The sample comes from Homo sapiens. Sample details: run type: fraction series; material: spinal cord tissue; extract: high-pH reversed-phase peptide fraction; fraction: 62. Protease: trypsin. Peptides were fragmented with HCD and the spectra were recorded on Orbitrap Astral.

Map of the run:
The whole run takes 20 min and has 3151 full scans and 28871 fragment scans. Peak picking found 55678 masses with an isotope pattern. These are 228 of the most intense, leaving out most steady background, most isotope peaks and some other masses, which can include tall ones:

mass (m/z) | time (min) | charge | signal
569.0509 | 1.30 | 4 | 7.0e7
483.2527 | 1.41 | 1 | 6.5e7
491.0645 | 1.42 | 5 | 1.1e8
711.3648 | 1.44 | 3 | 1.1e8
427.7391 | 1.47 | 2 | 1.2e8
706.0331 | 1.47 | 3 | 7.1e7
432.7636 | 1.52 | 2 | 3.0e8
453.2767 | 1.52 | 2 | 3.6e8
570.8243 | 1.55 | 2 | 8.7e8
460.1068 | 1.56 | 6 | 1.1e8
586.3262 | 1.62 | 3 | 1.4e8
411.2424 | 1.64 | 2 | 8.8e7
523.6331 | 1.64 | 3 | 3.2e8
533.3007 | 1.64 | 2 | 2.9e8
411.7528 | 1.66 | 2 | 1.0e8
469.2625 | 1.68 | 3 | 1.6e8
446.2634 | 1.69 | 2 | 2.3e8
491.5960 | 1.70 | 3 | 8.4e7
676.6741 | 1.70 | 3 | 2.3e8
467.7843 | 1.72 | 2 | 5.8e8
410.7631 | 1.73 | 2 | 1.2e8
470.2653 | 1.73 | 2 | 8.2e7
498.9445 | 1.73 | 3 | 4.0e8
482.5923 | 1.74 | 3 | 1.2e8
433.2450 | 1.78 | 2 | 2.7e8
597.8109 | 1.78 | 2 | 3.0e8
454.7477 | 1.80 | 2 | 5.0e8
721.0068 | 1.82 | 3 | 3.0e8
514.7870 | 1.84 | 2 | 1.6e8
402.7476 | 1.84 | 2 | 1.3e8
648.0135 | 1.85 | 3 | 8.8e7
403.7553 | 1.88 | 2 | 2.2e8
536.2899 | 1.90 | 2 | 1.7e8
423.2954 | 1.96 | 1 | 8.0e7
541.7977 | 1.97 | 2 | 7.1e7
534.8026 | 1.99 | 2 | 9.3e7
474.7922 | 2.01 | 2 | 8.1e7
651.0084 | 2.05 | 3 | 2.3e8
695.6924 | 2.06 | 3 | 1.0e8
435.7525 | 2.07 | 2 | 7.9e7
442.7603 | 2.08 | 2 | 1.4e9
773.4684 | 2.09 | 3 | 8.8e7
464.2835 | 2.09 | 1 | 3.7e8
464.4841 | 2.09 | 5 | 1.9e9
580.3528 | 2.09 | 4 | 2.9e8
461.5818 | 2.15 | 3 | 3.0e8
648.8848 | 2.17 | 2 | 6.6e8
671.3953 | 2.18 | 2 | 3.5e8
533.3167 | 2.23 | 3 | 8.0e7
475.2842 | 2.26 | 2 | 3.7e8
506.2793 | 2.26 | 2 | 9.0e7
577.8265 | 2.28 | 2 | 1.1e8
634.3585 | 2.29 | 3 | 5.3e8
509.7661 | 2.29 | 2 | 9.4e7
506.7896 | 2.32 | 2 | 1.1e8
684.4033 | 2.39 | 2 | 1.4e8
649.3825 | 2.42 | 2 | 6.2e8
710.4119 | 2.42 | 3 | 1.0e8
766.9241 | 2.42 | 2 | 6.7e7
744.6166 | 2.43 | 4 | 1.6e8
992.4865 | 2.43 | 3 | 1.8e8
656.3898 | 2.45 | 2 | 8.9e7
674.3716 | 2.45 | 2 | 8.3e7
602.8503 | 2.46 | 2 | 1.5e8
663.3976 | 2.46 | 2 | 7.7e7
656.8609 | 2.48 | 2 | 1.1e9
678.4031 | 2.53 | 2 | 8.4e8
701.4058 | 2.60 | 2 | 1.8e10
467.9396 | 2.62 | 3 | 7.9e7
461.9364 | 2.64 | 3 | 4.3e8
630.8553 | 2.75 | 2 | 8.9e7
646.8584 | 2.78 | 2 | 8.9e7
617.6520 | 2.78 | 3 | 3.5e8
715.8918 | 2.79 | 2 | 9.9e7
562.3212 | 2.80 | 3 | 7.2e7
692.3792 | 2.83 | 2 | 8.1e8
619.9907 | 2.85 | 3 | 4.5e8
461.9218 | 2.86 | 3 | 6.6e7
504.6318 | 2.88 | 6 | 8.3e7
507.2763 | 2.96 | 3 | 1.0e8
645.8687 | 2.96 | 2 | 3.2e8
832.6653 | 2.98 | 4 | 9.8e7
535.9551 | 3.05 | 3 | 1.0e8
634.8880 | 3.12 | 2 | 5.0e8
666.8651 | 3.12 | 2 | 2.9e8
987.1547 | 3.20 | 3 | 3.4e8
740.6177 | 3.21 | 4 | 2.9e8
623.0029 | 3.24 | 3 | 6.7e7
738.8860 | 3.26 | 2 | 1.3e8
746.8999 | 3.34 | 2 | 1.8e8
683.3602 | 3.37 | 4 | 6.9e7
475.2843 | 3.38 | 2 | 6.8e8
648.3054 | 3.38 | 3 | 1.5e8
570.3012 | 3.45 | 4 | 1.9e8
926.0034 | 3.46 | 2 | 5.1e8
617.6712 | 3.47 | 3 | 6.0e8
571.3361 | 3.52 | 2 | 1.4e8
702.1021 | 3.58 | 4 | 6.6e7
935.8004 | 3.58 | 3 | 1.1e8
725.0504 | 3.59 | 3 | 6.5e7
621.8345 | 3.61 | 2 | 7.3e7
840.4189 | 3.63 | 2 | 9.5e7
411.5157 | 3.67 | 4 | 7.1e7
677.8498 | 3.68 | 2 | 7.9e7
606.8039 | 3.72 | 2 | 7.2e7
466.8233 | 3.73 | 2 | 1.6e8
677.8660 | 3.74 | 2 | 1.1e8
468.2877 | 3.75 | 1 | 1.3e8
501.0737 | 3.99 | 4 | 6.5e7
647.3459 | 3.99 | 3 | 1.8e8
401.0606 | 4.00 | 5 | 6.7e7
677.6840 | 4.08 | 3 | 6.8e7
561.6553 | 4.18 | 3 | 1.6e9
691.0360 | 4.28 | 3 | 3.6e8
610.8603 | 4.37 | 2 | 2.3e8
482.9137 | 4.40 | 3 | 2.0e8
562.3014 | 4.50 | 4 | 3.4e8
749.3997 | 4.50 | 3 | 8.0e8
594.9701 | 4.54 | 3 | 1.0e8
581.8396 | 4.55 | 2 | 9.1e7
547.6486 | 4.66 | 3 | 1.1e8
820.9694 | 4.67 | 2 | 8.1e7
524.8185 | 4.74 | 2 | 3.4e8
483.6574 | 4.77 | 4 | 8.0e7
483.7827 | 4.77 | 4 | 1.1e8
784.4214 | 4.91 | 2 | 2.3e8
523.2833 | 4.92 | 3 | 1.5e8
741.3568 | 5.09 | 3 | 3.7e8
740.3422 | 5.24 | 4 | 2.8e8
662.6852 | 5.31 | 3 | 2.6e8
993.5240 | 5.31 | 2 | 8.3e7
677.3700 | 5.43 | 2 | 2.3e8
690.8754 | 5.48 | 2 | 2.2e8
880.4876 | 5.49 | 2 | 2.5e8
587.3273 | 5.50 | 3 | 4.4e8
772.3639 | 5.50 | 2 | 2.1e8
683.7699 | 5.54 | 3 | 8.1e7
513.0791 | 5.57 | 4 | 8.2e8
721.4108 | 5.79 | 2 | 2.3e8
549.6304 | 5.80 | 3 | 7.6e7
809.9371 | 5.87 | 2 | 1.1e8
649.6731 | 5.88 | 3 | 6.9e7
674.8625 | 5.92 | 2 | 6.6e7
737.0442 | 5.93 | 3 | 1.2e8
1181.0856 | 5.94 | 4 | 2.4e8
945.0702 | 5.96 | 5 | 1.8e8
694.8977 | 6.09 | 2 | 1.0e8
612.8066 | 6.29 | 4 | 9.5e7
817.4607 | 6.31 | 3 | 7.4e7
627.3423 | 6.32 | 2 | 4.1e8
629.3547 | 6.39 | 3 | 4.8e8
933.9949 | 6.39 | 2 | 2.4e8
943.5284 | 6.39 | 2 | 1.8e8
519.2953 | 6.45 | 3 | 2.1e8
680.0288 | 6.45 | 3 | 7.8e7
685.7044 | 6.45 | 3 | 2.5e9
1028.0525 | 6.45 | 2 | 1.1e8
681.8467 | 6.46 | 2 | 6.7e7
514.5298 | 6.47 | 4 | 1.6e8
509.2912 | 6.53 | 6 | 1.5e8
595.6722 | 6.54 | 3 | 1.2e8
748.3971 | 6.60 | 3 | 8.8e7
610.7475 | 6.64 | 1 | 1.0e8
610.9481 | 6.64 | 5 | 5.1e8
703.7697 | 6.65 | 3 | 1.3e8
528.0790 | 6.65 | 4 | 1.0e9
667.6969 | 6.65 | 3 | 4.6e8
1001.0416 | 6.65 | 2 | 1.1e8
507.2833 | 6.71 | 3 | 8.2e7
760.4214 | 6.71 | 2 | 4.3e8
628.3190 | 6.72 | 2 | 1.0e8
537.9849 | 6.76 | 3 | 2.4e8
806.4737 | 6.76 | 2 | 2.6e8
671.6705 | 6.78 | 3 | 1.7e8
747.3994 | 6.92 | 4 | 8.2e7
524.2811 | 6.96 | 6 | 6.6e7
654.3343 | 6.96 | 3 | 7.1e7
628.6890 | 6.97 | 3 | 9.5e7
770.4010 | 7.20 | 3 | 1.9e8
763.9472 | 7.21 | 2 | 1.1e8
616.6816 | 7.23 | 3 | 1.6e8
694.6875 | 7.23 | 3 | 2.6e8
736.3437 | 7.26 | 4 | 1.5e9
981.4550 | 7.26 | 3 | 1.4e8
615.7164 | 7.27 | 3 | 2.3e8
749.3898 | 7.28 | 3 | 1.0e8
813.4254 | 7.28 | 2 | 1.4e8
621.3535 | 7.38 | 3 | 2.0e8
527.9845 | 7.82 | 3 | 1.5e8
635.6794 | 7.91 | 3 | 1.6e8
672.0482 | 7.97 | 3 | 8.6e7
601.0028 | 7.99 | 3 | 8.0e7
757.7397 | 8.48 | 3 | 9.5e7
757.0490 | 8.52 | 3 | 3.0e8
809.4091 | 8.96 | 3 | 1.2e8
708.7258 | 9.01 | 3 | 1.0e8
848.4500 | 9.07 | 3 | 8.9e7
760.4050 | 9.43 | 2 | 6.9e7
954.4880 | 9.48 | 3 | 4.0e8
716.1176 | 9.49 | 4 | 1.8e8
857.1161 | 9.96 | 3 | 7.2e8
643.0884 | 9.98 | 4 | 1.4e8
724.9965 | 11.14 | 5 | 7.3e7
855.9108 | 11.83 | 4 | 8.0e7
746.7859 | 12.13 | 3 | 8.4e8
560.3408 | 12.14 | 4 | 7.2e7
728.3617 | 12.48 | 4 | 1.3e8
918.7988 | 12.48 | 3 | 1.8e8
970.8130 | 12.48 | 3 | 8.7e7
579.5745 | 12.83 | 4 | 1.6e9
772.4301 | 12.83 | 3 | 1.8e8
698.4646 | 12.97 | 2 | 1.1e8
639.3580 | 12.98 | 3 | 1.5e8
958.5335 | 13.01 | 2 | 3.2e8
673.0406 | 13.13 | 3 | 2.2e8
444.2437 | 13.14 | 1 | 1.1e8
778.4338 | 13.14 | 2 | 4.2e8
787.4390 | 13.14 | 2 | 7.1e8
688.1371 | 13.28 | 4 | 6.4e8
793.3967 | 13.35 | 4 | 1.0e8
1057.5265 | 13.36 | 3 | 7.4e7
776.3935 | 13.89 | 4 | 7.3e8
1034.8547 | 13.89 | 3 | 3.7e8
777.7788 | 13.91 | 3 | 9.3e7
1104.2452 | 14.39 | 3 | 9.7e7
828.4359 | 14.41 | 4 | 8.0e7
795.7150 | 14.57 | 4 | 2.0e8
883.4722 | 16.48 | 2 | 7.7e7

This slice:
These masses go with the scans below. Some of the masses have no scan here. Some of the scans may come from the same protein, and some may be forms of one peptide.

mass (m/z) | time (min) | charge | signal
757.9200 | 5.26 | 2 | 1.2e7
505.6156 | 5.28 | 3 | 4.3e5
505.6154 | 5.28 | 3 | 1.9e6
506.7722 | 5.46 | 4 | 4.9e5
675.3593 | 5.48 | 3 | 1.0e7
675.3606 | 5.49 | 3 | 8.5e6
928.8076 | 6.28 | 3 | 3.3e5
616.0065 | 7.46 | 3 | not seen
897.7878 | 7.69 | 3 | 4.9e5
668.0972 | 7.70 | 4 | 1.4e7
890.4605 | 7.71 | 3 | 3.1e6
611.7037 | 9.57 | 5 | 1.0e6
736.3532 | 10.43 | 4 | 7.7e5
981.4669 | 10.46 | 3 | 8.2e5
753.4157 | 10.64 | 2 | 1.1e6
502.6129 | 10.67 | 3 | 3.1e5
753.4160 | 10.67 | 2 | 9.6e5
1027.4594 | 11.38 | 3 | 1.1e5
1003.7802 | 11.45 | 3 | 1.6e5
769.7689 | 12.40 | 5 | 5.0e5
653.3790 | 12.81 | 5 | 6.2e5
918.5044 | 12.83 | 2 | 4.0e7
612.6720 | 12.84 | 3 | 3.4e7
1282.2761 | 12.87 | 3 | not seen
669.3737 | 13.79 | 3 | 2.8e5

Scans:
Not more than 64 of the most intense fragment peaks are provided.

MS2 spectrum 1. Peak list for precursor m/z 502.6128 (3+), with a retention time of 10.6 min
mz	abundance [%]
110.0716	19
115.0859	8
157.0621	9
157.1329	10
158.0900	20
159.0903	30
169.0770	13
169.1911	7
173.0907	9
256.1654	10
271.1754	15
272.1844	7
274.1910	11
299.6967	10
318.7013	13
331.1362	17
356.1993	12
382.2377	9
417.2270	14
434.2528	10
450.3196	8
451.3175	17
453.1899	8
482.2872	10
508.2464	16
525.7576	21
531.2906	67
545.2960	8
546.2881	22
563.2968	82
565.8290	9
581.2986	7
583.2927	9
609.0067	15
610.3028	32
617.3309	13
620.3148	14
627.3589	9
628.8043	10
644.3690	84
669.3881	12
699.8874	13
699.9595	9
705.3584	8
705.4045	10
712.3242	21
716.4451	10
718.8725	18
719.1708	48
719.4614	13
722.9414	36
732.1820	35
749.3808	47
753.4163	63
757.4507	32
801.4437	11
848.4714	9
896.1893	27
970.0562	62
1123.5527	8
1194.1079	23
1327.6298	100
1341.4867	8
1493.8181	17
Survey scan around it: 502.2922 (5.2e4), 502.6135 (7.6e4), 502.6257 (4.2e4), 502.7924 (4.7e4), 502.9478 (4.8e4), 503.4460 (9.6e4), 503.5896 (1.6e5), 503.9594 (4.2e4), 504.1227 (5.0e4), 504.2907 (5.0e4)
Call: [+304.2071]-EEWLLNEIR
Conf.: 99%
Peak identities:
| m/z | ion |
|---|---|
| 531.2906 | y4+ |
| 644.3690 | y5+ |
| 757.4507 | y6+ |
| 434.2528 | b1+ |
| 563.2968 | b2+ |
| 749.3808 | b3+ |
| 158.0900 | y1-NH3+ |
| 271.1754 | y2-NH3+ |
| 545.2960 | b2-H2O+ |
| 753.4163 | precursor++ |
| 159.0903 | imm W |

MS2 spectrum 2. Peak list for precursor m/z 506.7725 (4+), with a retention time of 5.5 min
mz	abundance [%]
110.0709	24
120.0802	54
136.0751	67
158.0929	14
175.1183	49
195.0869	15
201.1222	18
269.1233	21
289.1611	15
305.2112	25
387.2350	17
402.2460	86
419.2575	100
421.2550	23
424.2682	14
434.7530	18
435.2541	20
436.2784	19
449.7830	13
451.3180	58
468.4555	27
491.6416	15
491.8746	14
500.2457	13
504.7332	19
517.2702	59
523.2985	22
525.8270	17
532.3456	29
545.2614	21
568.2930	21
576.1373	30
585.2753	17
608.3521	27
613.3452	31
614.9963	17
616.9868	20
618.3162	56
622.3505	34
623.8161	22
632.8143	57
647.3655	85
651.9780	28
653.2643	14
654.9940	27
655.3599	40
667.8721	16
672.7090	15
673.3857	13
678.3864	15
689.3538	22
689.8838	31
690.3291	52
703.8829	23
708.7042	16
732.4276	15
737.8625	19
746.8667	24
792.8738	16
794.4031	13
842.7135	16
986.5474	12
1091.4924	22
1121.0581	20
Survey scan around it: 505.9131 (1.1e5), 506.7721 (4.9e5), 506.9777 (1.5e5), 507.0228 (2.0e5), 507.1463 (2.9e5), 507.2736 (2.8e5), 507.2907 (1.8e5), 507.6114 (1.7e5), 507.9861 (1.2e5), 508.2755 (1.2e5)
Call: [+304.2071]-NLDIERPTYTN[+0.9840]LNR
Conf.: 95%
Peak identities:
| m/z | ion |
|---|---|
| 175.1183 | y1+ |
| 289.1611 | y2+ |
| 402.2460 | y3+ |
| 517.2702 | y4+ |
| 618.3162 | y5+ |
| 568.2930 | y9++ |
| 632.8143 | y10++ |
| 689.3538 | y11++ |
| 746.8667 | y12++ |
| 419.2575 | b1+ |
| 532.3456 | b2+ |
| 647.3655 | b3+ |
| 523.2985 | b6++ |
| 622.3505 | b8++ |
| 703.8829 | b9++ |
| 158.0929 | y1-NH3+ |
| 500.2457 | y4-NH3+ |
| 623.8161 | y10-H2O++ |
| 737.8625 | y12-H2O++ |
| 794.4031 | y13-H2O++ |
| 613.3452 | b8-H2O++ |
| 136.0751 | imm Y |
| 305.2112 | intact tag |

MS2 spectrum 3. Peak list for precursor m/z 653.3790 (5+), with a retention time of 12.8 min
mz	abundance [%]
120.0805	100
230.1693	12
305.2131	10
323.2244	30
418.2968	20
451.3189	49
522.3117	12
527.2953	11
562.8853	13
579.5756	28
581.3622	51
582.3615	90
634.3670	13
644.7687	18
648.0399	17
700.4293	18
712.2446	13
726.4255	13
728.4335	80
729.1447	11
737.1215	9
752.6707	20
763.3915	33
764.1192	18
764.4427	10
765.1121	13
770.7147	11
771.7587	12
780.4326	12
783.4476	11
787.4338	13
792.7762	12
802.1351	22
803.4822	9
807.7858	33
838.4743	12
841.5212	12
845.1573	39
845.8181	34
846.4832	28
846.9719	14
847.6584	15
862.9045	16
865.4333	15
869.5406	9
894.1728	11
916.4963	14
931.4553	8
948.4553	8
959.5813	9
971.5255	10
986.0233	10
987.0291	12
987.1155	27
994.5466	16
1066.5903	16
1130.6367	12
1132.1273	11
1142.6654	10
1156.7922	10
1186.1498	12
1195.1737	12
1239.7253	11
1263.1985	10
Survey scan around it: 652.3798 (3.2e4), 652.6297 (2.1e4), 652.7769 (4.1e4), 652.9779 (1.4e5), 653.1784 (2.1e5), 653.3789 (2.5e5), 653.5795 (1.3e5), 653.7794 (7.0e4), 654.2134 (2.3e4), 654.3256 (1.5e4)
Call: unidentified

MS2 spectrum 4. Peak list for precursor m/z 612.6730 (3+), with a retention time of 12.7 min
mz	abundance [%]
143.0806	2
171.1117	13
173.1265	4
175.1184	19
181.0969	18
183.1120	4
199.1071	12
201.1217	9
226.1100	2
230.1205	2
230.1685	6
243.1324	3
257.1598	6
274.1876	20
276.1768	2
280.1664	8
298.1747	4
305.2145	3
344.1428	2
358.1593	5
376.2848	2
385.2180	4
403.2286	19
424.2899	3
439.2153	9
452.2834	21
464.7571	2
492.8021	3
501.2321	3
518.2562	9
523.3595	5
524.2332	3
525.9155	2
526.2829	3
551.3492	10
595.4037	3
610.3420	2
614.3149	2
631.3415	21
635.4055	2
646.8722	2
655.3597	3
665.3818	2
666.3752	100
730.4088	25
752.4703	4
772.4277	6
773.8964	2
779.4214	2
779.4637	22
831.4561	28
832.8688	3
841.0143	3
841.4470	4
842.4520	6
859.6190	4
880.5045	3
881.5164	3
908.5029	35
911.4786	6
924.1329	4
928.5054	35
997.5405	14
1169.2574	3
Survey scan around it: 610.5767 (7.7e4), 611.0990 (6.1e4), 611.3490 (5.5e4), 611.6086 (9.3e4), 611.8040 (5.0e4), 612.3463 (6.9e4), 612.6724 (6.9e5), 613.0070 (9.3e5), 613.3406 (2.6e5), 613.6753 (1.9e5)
Call: [+304.2071]-FVDLEPTVIDEVR
Conf.: 99%
Peak identities:
| m/z | ion |
|---|---|
| 175.1184 | y1+ |
| 274.1876 | y2+ |
| 403.2286 | y3+ |
| 518.2562 | y4+ |
| 631.3415 | y5+ |
| 730.4088 | y6+ |
| 831.4561 | y7+ |
| 928.5054 | y8+ |
| 464.7571 | y8++ |
| 452.2834 | b1+ |
| 551.3492 | b2+ |
| 666.3752 | b3+ |
| 779.4637 | b4+ |
| 908.5029 | b5+ |
| 257.1598 | y2-NH3+ |
| 385.2180 | y3-H2O+ |
| 501.2321 | y4-NH3+ |
| 614.3149 | y5-NH3+ |
| 911.4786 | y8-NH3+ |
| 424.2899 | a1+ |
| 523.3595 | a2+ |
| 880.5045 | a5+ |
| 171.1117 | internal PT-CO |
| 173.1265 | internal TV-CO |
| 181.0969 | internal PT-H2O |
| 183.1120 | internal TV-H2O |
| 199.1071 | internal PT |
| 201.1217 | internal TV |
| 243.1324 | internal LE |
| 280.1664 | internal PTV-H2O |
| 298.1747 | internal PTV |
| 344.1428 | internal DEV |
| 358.1593 | internal DLE |
| 526.2829 | internal PTVID |
| 305.2145 | intact tag |

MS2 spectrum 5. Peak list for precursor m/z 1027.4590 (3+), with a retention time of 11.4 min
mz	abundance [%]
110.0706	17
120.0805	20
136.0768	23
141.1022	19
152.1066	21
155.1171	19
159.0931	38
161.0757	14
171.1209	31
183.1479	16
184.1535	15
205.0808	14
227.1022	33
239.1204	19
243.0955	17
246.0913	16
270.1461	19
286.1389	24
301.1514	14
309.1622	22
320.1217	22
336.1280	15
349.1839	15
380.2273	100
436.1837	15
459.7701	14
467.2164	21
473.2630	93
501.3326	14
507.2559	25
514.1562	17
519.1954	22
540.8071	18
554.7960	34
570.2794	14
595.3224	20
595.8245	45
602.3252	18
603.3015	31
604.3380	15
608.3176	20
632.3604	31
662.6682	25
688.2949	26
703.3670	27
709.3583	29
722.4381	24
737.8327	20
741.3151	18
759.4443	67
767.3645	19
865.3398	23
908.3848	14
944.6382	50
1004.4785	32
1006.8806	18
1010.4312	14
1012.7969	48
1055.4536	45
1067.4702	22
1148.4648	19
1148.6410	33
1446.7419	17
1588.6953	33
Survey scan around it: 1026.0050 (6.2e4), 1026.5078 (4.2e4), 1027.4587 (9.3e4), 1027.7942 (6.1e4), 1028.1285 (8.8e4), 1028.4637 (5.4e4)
Call: [+304.2071]-AFVHWYVGEGMEEGEFSEAREDMA
Conf.: 40%
Peak identities:
| m/z | ion |
|---|---|
| 336.1280 | y3+ |
| 908.3848 | y8+ |
| 1055.4536 | y9+ |
| 759.4443 | b4+ |
| 380.2273 | b4++ |
| 473.2630 | b5++ |
| 554.7960 | b6++ |
| 604.3380 | b7++ |
| 595.3224 | b7-H2O++ |
| 1004.4785 | b15-H2O++ |
| 286.1389 | internal VGE |
| 110.0706 | imm H |
| 120.0805 | imm F |
| 136.0768 | imm Y |
| 159.0931 | imm W |

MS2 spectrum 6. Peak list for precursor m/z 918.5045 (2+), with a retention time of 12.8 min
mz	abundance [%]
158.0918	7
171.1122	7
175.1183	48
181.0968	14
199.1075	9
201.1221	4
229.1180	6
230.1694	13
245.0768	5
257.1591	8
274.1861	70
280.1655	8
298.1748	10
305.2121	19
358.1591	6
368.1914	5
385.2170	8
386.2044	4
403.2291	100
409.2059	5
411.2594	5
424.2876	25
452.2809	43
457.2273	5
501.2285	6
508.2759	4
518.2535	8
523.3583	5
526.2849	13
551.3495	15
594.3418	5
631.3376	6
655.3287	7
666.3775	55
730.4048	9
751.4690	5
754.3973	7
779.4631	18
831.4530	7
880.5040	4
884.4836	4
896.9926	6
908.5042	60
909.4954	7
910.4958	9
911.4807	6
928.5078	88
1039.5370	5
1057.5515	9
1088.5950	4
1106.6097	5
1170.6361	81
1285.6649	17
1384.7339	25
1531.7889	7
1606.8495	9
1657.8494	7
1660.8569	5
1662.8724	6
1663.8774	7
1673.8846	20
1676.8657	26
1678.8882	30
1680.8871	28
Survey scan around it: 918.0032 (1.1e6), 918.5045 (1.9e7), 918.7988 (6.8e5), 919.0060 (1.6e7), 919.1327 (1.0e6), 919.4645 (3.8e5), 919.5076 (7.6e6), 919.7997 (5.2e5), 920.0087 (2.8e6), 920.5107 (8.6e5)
The same neutral mass as scan 4, at another charge and at about the same time. The peaks in common include scan 4's y1+, y2+, y3+, y4+, y5+, y6+, y7+ and y8+.
Call: [+304.2071]-FVDLEPTVIDEVR
Conf.: 99%
Peak identities:
| m/z | ion |
|---|---|
| 175.1183 | y1+ |
| 274.1861 | y2+ |
| 403.2291 | y3+ |
| 518.2535 | y4+ |
| 631.3376 | y5+ |
| 730.4048 | y6+ |
| 831.4530 | y7+ |
| 928.5078 | y8+ |
| 1057.5515 | y9+ |
| 1170.6361 | y10+ |
| 1285.6649 | y11+ |
| 1384.7339 | y12+ |
| 452.2809 | b1+ |
| 551.3495 | b2+ |
| 666.3775 | b3+ |
| 779.4631 | b4+ |
| 908.5042 | b5+ |
| 1106.6097 | b7+ |
| 158.0918 | y1-NH3+ |
| 257.1591 | y2-NH3+ |
| 385.2170 | y3-H2O+ |
| 386.2044 | y3-NH3+ |
| 501.2285 | y4-NH3+ |
| 910.4958 | y8-H2O+ |
| 911.4807 | y8-NH3+ |
| 1039.5370 | y9-H2O+ |
| 1088.5950 | b7-H2O+ |
| 424.2876 | a1+ |
| 523.3583 | a2+ |
| 751.4690 | a4+ |
| 880.5040 | a5+ |
| 909.4954 | precursor-H2O++ |
| 171.1122 | internal PT-CO |
| 181.0968 | internal PT-H2O |
| 199.1075 | internal PT |
| 201.1221 | internal TV |
| 229.1180 | internal DL |
| 245.0768 | internal DE |
| 280.1655 | internal PTV-H2O |
| 298.1748 | internal PTV |
| 358.1591 | internal DLE |
| 411.2594 | internal PTVI |
| 457.2273 | internal VDLE |
| 526.2849 | internal PTVID |
| 655.3287 | internal PTVIDE |
| 305.2121 | intact tag |

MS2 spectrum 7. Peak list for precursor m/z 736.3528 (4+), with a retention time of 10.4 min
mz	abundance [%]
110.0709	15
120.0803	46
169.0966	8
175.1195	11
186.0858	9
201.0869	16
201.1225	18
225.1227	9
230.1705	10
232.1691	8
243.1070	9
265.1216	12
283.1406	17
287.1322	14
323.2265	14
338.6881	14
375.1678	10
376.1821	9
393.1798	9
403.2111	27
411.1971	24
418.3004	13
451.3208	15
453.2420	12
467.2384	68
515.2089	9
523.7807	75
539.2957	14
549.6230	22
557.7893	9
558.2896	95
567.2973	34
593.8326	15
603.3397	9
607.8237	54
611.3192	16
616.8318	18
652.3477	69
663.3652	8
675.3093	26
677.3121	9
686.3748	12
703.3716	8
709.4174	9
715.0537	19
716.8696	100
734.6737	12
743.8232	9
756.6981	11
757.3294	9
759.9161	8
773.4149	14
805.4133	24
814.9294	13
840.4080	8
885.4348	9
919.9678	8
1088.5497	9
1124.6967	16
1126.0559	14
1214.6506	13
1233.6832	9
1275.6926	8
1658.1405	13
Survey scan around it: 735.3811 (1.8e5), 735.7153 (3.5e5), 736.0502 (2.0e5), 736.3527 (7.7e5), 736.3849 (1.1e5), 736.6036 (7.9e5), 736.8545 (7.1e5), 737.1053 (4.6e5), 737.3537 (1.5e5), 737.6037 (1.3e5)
Call: [+304.2071]-AYHEQLSVAEITNAC[+57.0215]FEPANQM[+15.9949]V
Conf.: 99%
Peak identities:
| m/z | ion |
|---|---|
| 265.1216 | y2+ |
| 393.1798 | y3+ |
| 675.3093 | y6+ |
| 338.6881 | b3++ |
| 805.4133 | b4+ |
| 403.2111 | b4++ |
| 467.2384 | b5++ |
| 523.7807 | b6++ |
| 567.2973 | b7++ |
| 616.8318 | b8++ |
| 652.3477 | b9++ |
| 716.8696 | b10++ |
| 773.4149 | b11++ |
| 201.1225 | y2-CH4SO+ |
| 375.1678 | y3-H2O+ |
| 558.2896 | b7-H2O++ |
| 1214.6506 | b8-H2O+ |
| 607.8237 | b8-H2O++ |
| 814.9294 | b12-H2O++ |
| 169.0966 | internal PA |
| 186.0858 | internal NA |
| 201.0869 | internal AE |
| 243.1070 | internal NQ |
| 283.1406 | internal PAN |
| 287.1322 | internal TNA |
| 411.1971 | internal PANQ |
| 110.0709 | imm H |
| 120.0803 | imm F |

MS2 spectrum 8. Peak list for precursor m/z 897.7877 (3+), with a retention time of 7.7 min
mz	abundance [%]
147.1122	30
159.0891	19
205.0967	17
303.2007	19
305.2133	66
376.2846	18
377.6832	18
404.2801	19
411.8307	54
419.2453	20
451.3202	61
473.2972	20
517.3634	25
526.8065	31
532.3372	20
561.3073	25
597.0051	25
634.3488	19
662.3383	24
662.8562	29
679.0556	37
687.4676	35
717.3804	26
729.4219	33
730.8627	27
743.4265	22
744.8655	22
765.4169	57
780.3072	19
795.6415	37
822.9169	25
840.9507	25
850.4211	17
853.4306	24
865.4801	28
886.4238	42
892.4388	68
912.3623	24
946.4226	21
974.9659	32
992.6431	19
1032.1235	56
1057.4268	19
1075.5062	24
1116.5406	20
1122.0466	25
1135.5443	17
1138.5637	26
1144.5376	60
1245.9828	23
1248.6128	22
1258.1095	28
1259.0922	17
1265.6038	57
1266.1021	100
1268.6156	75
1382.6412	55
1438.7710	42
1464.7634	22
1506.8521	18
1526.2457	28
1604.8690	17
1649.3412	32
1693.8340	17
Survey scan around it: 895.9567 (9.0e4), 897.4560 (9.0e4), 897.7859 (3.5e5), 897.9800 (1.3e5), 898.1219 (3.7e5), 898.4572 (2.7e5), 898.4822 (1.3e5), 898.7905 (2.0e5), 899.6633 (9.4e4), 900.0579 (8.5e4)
Call: [+304.2071]-VLAVNQENEHLMEDYEK[+304.2071] plus a sodium ion in place of a proton (+21.982 Da), site not determined
Conf.: 40%
Peak identities:
| m/z | ion |
|---|---|
| 451.3202 | y1+ |
| 743.4265 | y3+ |
| 1144.5376 | y16++ |
| 404.2801 | b1+ |
| 517.3634 | b2+ |
| 687.4676 | b4+ |
| 974.9659 | b14++ |
| 376.2846 | a1+ |
| 305.2133 | intact tag |

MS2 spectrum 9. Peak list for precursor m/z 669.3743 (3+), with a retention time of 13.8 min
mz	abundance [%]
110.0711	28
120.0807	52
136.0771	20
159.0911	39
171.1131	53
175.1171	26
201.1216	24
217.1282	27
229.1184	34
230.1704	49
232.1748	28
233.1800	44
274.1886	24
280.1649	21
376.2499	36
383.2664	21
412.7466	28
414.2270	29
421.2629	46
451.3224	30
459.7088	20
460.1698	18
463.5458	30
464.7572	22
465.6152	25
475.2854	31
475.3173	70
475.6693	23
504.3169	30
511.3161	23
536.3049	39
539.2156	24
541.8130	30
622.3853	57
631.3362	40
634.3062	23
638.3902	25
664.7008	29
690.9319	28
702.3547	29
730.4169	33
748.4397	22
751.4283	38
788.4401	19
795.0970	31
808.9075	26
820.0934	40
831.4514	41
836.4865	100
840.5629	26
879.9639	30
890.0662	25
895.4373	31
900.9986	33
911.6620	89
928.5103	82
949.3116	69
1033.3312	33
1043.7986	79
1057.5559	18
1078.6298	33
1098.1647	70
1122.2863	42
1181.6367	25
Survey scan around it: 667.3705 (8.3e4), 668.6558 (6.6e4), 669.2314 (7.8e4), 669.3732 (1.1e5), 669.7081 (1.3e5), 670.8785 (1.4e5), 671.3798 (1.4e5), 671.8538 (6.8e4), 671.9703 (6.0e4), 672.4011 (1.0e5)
Against scan 4, the neutral mass is about 170.10 Da heavier. Recurring here: scan 4's y1+, y2+, y5+, y6+, y7+, y8+ and y8++. Moved by the same mass: that scan's b1+ to 622.3853 (b3+ here), b3+ to 836.4865 (b5+ here), b5+ to 1078.6298 (b7+ here).
Call: [+304.2071]-AVFVDLEPTVIDEVR
Conf.: 99%
Peak identities:
| m/z | ion |
|---|---|
| 175.1171 | y1+ |
| 274.1886 | y2+ |
| 631.3362 | y5+ |
| 730.4169 | y6+ |
| 831.4514 | y7+ |
| 928.5103 | y8+ |
| 464.7572 | y8++ |
| 1057.5559 | y9+ |
| 376.2499 | b1+ |
| 475.3173 | b2+ |
| 622.3853 | b3+ |
| 836.4865 | b5+ |
| 1078.6298 | b7+ |
| 120.0807 | imm F |

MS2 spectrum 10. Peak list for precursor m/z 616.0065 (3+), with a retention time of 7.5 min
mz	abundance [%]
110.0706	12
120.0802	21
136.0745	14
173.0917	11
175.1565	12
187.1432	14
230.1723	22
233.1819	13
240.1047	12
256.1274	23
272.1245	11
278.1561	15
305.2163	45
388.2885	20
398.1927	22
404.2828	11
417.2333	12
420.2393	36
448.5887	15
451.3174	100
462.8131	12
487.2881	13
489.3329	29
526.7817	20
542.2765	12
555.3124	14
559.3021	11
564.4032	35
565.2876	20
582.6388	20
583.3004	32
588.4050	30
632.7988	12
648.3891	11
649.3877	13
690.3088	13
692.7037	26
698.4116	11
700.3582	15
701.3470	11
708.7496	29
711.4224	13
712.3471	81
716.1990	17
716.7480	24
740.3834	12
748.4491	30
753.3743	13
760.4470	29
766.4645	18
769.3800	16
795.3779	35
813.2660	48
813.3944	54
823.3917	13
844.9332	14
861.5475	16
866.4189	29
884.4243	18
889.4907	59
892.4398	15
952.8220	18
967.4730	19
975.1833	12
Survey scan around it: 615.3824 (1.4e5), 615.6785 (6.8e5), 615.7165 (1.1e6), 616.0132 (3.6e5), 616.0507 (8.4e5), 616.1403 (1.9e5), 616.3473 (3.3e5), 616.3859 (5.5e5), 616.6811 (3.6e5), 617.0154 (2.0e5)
Call: unidentified

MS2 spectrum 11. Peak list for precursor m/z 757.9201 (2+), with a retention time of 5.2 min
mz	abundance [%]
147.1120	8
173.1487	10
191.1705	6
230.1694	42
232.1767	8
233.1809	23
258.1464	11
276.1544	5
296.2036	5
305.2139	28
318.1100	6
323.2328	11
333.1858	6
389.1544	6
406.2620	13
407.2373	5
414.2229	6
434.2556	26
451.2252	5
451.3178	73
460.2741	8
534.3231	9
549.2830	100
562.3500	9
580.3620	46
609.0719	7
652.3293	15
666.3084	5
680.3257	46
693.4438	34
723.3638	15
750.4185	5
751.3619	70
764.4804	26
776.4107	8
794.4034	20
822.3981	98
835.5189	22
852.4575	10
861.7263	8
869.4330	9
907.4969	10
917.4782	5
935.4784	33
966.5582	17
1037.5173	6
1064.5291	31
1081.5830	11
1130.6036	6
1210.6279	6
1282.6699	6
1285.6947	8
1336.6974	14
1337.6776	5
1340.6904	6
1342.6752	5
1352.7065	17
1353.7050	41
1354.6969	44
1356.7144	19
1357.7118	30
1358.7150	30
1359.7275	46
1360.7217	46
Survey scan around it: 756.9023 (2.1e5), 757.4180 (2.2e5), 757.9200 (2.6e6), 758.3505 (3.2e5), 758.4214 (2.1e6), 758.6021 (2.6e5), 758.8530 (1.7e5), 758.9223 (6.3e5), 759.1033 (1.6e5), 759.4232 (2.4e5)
Call: [+304.2071]-EDMAALEK[+304.2071]
Conf.: 99%
Peak identities:
| m/z | ion |
|---|---|
| 451.3178 | y1+ |
| 580.3620 | y2+ |
| 693.4438 | y3+ |
| 764.4804 | y4+ |
| 835.5189 | y5+ |
| 966.5582 | y6+ |
| 1081.5830 | y7+ |
| 434.2556 | b1+ |
| 549.2830 | b2+ |
| 680.3257 | b3+ |
| 751.3619 | b4+ |
| 822.3981 | b5+ |
| 935.4784 | b6+ |
| 1064.5291 | b7+ |
| 562.3500 | y2-H2O+ |
| 917.4782 | b6-H2O+ |
| 406.2620 | a1+ |
| 652.3293 | a3+ |
| 723.3638 | a4+ |
| 794.4034 | a5+ |
| 318.1100 | internal DMA |
| 305.2139 | intact tag |

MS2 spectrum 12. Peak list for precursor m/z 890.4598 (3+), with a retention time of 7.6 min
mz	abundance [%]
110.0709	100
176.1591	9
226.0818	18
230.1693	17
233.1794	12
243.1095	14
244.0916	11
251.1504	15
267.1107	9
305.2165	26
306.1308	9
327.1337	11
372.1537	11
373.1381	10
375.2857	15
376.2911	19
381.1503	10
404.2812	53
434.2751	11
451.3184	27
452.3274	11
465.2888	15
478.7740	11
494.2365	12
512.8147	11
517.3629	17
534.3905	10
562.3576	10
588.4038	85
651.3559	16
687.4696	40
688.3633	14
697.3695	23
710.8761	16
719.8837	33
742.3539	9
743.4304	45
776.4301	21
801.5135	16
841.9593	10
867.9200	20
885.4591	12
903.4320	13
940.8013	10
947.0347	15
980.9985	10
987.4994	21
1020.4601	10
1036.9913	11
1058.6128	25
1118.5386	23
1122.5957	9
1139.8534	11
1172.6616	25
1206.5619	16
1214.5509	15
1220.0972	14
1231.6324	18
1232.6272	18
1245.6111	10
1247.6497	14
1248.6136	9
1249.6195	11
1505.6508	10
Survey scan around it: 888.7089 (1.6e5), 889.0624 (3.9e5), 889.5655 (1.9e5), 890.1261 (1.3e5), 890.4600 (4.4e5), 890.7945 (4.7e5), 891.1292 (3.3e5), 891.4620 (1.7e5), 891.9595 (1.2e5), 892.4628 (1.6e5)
Call: [+304.2071]-VLAVNQENEHLMEDYEK[+304.2071]
Conf.: 99%
Peak identities:
| m/z | ion |
|---|---|
| 451.3184 | y1+ |
| 743.4304 | y3+ |
| 987.4994 | y5+ |
| 1118.5386 | y6+ |
| 1231.6324 | y7+ |
| 404.2812 | b1+ |
| 517.3629 | b2+ |
| 588.4038 | b3+ |
| 687.4696 | b4+ |
| 801.5135 | b5+ |
| 1058.6128 | b7+ |
| 1172.6616 | b8+ |
| 719.8837 | b10++ |
| 776.4301 | b11++ |
| 841.9593 | b12++ |
| 562.3576 | y2-H2O+ |
| 710.8761 | b10-H2O++ |
| 1036.9913 | b15-NH3++ |
| 376.2911 | a1+ |
| 226.0818 | internal EN-H2O |
| 243.1095 | internal NQ |
| 244.0916 | internal EN |
| 251.1504 | internal HL |
| 267.1107 | internal EH |
| 372.1537 | internal NQE |
| 373.1381 | internal ENE |
| 381.1503 | internal NEH |
| 494.2365 | internal NEHL |
| 110.0709 | imm H |
| 305.2165 | intact tag |
| 1232.6272 | y7+ 13C |

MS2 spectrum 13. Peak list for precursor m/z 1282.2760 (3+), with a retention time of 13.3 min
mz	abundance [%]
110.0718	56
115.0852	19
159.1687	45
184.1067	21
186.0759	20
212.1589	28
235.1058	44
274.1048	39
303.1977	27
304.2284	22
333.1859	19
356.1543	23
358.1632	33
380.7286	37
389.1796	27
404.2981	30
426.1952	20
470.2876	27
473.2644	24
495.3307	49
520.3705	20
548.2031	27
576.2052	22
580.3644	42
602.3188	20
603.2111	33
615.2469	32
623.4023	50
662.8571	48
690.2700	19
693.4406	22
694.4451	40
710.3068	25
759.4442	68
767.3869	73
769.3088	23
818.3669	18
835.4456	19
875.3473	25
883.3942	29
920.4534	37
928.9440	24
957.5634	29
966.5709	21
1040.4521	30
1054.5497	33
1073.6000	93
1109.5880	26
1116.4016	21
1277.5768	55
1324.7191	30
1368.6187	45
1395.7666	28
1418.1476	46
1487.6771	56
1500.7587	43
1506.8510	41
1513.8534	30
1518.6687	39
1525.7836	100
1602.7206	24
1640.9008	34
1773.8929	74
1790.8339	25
Call: [+304.2071]-AFVHWYVGEGM[+15.9949]EEGEFSEAREDMAALEK[+304.2071] picked at isotope +3
Conf.: 45%
Runners-up: [+304.2071]-AFVHWYVGEGMEEGEFSEAREDM[+15.9949]AALEK[+304.2071] picked at isotope +3, probability 10%
The peaks do not settle the modification site.
Peak identities (best match):
| m/z | ion |
|---|---|
| 580.3644 | y2+ |
| 693.4406 | y3+ |
| 966.5709 | y6+ |
| 759.4442 | b4+ |
| 473.2644 | b5++ |
| 495.3307 | a2+ |
| 110.0718 | imm H |
| 694.4451 | y3+ 13C |

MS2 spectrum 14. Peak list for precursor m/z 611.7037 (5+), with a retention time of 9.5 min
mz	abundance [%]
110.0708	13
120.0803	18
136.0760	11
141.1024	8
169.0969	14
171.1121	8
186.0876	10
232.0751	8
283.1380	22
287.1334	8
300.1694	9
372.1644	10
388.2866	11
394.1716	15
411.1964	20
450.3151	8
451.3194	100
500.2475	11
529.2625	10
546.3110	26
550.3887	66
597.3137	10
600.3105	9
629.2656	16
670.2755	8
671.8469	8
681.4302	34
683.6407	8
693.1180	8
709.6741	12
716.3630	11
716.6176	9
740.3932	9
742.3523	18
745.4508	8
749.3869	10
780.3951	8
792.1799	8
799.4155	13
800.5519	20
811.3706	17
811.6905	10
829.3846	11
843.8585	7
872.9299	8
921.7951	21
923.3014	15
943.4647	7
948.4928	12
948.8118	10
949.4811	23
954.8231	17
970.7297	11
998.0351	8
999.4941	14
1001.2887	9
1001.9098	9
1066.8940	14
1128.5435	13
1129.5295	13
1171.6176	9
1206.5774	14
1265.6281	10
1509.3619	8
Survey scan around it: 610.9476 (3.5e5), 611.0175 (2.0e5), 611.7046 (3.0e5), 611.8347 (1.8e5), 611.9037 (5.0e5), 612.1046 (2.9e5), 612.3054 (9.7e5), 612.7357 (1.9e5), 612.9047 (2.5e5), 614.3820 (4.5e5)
Call: AYHEQLSVAEITNAC[+57.0215]FEPANQMVK[+304.2071]
Conf.: 90%
Peak identities:
| m/z | ion |
|---|---|
| 451.3194 | y1+ |
| 550.3887 | y2+ |
| 681.4302 | y3+ |
| 546.3110 | y7++ |
| 372.1644 | b3+ |
| 629.2656 | b5+ |
| 742.3523 | b6+ |
| 829.3846 | b7+ |
| 999.4941 | b9+ |
| 500.2475 | b9++ |
| 1128.5435 | b10+ |
| 671.8469 | b12++ |
| 811.3706 | b7-H2O+ |
| 141.1024 | internal PA-CO |
| 169.0969 | internal PA |
| 171.1121 | internal VA |
| 186.0876 | internal NA |
| 232.0751 | internal AC[+57.0215] |
| 283.1380 | internal PAN |
| 287.1334 | internal TNA |
| 411.1964 | internal PANQ |
| 110.0708 | imm H |
| 120.0803 | imm F |
| 136.0760 | imm Y |

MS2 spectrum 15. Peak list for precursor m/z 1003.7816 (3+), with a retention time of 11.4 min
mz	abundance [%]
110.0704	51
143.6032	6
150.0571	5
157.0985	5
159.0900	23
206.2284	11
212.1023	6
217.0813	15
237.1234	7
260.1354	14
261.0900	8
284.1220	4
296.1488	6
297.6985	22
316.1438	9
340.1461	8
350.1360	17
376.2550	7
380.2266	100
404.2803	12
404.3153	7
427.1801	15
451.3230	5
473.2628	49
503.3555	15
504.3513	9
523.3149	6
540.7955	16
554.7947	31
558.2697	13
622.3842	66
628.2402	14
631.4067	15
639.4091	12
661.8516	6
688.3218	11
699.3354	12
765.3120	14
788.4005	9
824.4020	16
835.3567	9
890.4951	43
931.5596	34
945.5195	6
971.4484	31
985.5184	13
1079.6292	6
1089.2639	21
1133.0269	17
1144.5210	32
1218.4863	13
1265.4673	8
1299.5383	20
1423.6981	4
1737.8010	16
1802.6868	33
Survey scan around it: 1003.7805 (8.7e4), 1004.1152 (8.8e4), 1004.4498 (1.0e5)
Call: [+304.2071]-AFVHWYVGEGMEEGEFSEAREDM
Conf.: 90%
Peak identities:
| m/z | ion |
|---|---|
| 150.0571 | y1+ |
| 1802.6868 | y16+ |
| 376.2550 | b1+ |
| 523.3149 | b2+ |
| 622.3842 | b3+ |
| 380.2266 | b4++ |
| 945.5195 | b5+ |
| 473.2628 | b5++ |
| 554.7947 | b6++ |
| 217.0813 | internal SE |
| 261.0900 | internal ME |
| 110.0704 | imm H |
| 159.0900 | imm W |

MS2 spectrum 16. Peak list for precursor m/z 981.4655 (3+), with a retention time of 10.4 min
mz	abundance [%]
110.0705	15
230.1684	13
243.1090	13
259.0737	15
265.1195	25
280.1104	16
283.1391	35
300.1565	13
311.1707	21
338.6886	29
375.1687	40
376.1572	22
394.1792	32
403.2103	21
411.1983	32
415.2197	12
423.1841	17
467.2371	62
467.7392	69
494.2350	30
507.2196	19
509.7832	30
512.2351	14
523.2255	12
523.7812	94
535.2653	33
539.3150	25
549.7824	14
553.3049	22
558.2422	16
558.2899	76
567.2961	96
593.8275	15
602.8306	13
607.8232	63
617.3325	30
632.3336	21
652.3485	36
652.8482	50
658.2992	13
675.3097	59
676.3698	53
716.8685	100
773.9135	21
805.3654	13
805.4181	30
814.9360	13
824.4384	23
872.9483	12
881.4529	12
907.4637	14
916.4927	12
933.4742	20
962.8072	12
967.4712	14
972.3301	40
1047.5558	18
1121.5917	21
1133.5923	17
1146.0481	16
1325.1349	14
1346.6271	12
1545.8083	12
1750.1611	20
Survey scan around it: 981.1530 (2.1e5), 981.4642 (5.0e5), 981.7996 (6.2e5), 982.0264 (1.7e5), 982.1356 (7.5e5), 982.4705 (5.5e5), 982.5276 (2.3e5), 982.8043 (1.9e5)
The same neutral mass as scan 7, at another charge and at about the same time. Recurring here: scan 7's b4++, b5++, b6++, b7++, b9++, b10++, y2+ and y6+.
Call: [+304.2071]-AYHEQLSVAEITNAC[+57.0215]FEPANQM[+15.9949]V
Conf.: 99%
Peak identities:
| m/z | ion |
|---|---|
| 265.1195 | y2+ |
| 507.2196 | y4+ |
| 675.3097 | y6+ |
| 539.3150 | b2+ |
| 676.3698 | b3+ |
| 338.6886 | b3++ |
| 805.4181 | b4+ |
| 403.2103 | b4++ |
| 933.4742 | b5+ |
| 467.2371 | b5++ |
| 523.7812 | b6++ |
| 1133.5923 | b7+ |
| 567.2961 | b7++ |
| 652.3485 | b9++ |
| 716.8685 | b10++ |
| 1545.8083 | b11+ |
| 375.1687 | y3-H2O+ |
| 558.2899 | b7-H2O++ |
| 607.8232 | b8-H2O++ |
| 814.9360 | b12-H2O++ |
| 907.4637 | b14-H2O++ |
| 243.1090 | internal NQ |
| 283.1391 | internal PAN |
| 300.1565 | internal VAE |
| 411.1983 | internal PANQ |
| 415.2197 | internal AEIT |
| 110.0705 | imm H |
| 467.7392 | b5++ 13C |
| 652.8482 | b9++ 13C |

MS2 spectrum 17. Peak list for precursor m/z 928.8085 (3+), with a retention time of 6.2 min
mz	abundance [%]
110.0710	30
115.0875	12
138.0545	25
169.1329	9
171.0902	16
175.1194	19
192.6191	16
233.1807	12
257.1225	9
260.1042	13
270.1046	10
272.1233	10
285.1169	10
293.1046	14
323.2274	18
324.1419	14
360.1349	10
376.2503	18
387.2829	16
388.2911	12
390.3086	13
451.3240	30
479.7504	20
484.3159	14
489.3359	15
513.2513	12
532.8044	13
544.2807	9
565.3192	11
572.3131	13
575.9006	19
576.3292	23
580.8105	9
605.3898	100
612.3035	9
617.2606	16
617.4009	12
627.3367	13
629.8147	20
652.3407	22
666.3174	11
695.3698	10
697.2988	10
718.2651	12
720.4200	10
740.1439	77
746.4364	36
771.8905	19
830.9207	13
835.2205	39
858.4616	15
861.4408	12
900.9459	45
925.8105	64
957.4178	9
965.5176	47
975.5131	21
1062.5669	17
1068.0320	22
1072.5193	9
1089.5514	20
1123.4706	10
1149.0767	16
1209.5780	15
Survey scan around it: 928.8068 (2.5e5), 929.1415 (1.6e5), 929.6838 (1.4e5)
Call: [+304.2071]-ALQENDNVC[+57.0215]AQLSAGSTDPGK[+304.2071] picked at isotope +1
Conf.: 99%
Peak identities:
| m/z | ion |
|---|---|
| 451.3240 | y1+ |
| 605.3898 | y3+ |
| 720.4200 | y4+ |
| 965.5176 | y7+ |
| 376.2503 | b1+ |
| 489.3359 | b2+ |
| 617.4009 | b3+ |
| 746.4364 | b4+ |
| 975.5131 | b6+ |
| 1089.5514 | b7+ |
| 1072.5193 | b7-NH3+ |
| 360.1349 | internal C[+57.0215]AQ |

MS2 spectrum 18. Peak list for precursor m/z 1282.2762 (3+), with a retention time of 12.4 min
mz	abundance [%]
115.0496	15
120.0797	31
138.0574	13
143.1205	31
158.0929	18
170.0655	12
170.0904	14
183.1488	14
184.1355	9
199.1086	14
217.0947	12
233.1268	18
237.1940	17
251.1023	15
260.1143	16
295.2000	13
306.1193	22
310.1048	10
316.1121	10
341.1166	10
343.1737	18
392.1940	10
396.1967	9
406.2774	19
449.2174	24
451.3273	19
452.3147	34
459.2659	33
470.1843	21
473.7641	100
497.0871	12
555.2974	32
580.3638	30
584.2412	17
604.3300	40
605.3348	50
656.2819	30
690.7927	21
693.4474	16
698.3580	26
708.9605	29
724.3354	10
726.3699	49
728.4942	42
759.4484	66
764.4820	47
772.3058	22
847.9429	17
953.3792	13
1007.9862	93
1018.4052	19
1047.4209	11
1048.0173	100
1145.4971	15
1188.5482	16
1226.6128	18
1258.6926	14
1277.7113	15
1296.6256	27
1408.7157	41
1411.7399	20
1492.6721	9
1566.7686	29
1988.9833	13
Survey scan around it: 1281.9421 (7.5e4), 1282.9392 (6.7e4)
Call: [+304.2071]-AFVHWYVGEGMEEGEFSEAREDM[+15.9949]AALEK[+304.2071] picked at isotope +3
Conf.: 45%
Runners-up: [+304.2071]-AFVHWYVGEGM[+15.9949]EEGEFSEAREDMAALEK[+304.2071] picked at isotope +3, probability 25%
The peaks do not settle the modification site.
Peak identities (best match):
| m/z | ion |
|---|---|
| 451.3273 | y1+ |
| 580.3638 | y2+ |
| 693.4474 | y3+ |
| 764.4820 | y4+ |
| 1226.6128 | y8+ |
| 759.4484 | b4+ |
| 604.3300 | b7++ |
| 120.0797 | imm F |

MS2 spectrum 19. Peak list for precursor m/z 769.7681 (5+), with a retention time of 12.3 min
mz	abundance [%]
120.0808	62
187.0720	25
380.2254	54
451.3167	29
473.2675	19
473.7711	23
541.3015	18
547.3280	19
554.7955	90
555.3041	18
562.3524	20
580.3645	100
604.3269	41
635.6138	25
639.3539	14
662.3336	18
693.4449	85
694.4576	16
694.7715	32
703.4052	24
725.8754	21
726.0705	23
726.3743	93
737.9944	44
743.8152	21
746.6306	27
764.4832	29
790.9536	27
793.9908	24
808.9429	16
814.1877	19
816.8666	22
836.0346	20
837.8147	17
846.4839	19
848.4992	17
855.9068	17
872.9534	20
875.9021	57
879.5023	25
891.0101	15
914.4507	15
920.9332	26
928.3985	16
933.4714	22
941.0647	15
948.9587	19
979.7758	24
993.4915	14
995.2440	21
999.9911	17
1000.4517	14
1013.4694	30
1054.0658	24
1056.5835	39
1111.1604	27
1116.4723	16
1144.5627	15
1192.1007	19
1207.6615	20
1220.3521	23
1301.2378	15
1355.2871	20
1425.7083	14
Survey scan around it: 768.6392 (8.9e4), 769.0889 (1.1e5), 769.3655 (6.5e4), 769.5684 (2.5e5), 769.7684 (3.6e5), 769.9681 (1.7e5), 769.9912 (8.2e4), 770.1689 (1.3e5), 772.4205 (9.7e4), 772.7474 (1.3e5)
Call: [+304.2071]-AFVHWYVGEGMEEGEFSEAREDM[+15.9949]AALEK[+304.2071] picked at isotope +3
Conf.: 90%
Peak identities:
| m/z | ion |
|---|---|
| 451.3167 | y1+ |
| 580.3645 | y2+ |
| 693.4449 | y3+ |
| 764.4832 | y4+ |
| 380.2254 | b4++ |
| 473.2675 | b5++ |
| 554.7955 | b6++ |
| 1207.6615 | b7+ |
| 604.3269 | b7++ |
| 725.8754 | b10++ |
| 855.9068 | b12++ |
| 948.9587 | b14++ |
| 1013.4694 | b15++ |
| 562.3524 | y2-H2O+ |
| 993.4915 | y15-NH3++ |
| 120.0808 | imm F |
| 473.7711 | b5++ 13C |
| 726.3743 | b10++ 13C |

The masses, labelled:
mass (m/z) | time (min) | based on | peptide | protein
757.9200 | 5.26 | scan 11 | [+304.2071]-EDMAALEK[+304.2071] | TUBA1A (or a close relative)
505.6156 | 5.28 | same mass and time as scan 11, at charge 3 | [+304.2071]-EDMAALEK[+304.2071] | TUBA1A (or a close relative)
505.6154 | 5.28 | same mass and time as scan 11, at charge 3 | [+304.2071]-EDMAALEK[+304.2071] | TUBA1A (or a close relative)
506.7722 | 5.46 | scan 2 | [+304.2071]-NLDIERPTYTN[+0.9840]LNR | TUBA1A (or a close relative)
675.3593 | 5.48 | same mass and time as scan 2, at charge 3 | [+304.2071]-NLDIERPTYTN[+0.9840]LNR | TUBA1A (or a close relative)
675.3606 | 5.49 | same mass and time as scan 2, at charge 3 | [+304.2071]-NLDIERPTYTN[+0.9840]LNR | TUBA1A (or a close relative)
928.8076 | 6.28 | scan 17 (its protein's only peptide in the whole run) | [+304.2071]-ALQENDNVC[+57.0215]AQLSAGSTDPGK[+304.2071] picked at isotope +1 | CNOT10 (rests on one peptide)
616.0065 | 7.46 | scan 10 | unknown | -
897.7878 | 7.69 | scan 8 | [+304.2071]-VLAVNQENEHLMEDYEK[+304.2071] with a sodium ion in place of a proton (+21.982 Da) (unlocalised) (only a guess) | ACTN4, if the peptide is right
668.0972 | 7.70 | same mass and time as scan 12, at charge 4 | [+304.2071]-VLAVNQENEHLMEDYEK[+304.2071] | ACTN4
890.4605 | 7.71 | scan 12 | [+304.2071]-VLAVNQENEHLMEDYEK[+304.2071] | ACTN4
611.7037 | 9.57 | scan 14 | AYHEQLSVAEITNAC[+57.0215]FEPANQMVK[+304.2071] | TUBA1A (or a close relative)
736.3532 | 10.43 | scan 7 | [+304.2071]-AYHEQLSVAEITNAC[+57.0215]FEPANQM[+15.9949]V | TUBA1A (or a close relative)
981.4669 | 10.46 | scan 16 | [+304.2071]-AYHEQLSVAEITNAC[+57.0215]FEPANQM[+15.9949]V | TUBA1A (or a close relative)
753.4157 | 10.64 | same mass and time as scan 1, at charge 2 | [+304.2071]-EEWLLNEIR | ACTN4 (or a close relative)
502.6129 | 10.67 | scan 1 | [+304.2071]-EEWLLNEIR | ACTN4 (or a close relative)
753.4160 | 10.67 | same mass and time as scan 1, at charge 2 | [+304.2071]-EEWLLNEIR | ACTN4 (or a close relative)
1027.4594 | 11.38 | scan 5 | [+304.2071]-AFVHWYVGEGMEEGEFSEAREDMA (only a guess) | TUBA1A (or a close relative), if the peptide is right
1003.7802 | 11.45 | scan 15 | [+304.2071]-AFVHWYVGEGMEEGEFSEAREDM | TUBA1A (or a close relative)
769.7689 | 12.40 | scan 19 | [+304.2071]-AFVHWYVGEGMEEGEFSEAREDM[+15.9949]AALEK[+304.2071] picked at isotope +3 | TUBA1A (or a close relative)
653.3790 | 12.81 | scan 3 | unknown | -
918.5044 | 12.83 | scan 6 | [+304.2071]-FVDLEPTVIDEVR | TUBA1A (or a close relative)
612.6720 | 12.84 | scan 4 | [+304.2071]-FVDLEPTVIDEVR | TUBA1A (or a close relative)
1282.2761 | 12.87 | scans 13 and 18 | [+304.2071]-AFVHWYVGEGM[+15.9949]EEGEFSEAREDMAALEK[+304.2071] picked at isotope +3 (only a guess) | TUBA1A (or a close relative), if the peptide is right
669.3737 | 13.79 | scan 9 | [+304.2071]-AVFVDLEPTVIDEVR | TUBA1A (or a close relative)

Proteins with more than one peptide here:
- Scans 1 and 12: 2 peptides of Alpha-actinin-4 (ACTN4, O43707). These scans cover residues 284-300 and 398-406 of its 911 residues. 1 of the peptides could also come from a close relative. Scan 8 may belong here too.
- Scans 2, 4, 6, 7, 9, 11, 14, 15, 16 and 19: 8 peptides of Tubulin alpha-1A chain (TUBA1A, Q71U36). These scans cover residues 65-79, 216-229, 281-304 and 403-430 of its 451 residues. Each could also come from a close relative. Scans 5, 13 and 18 may belong here too.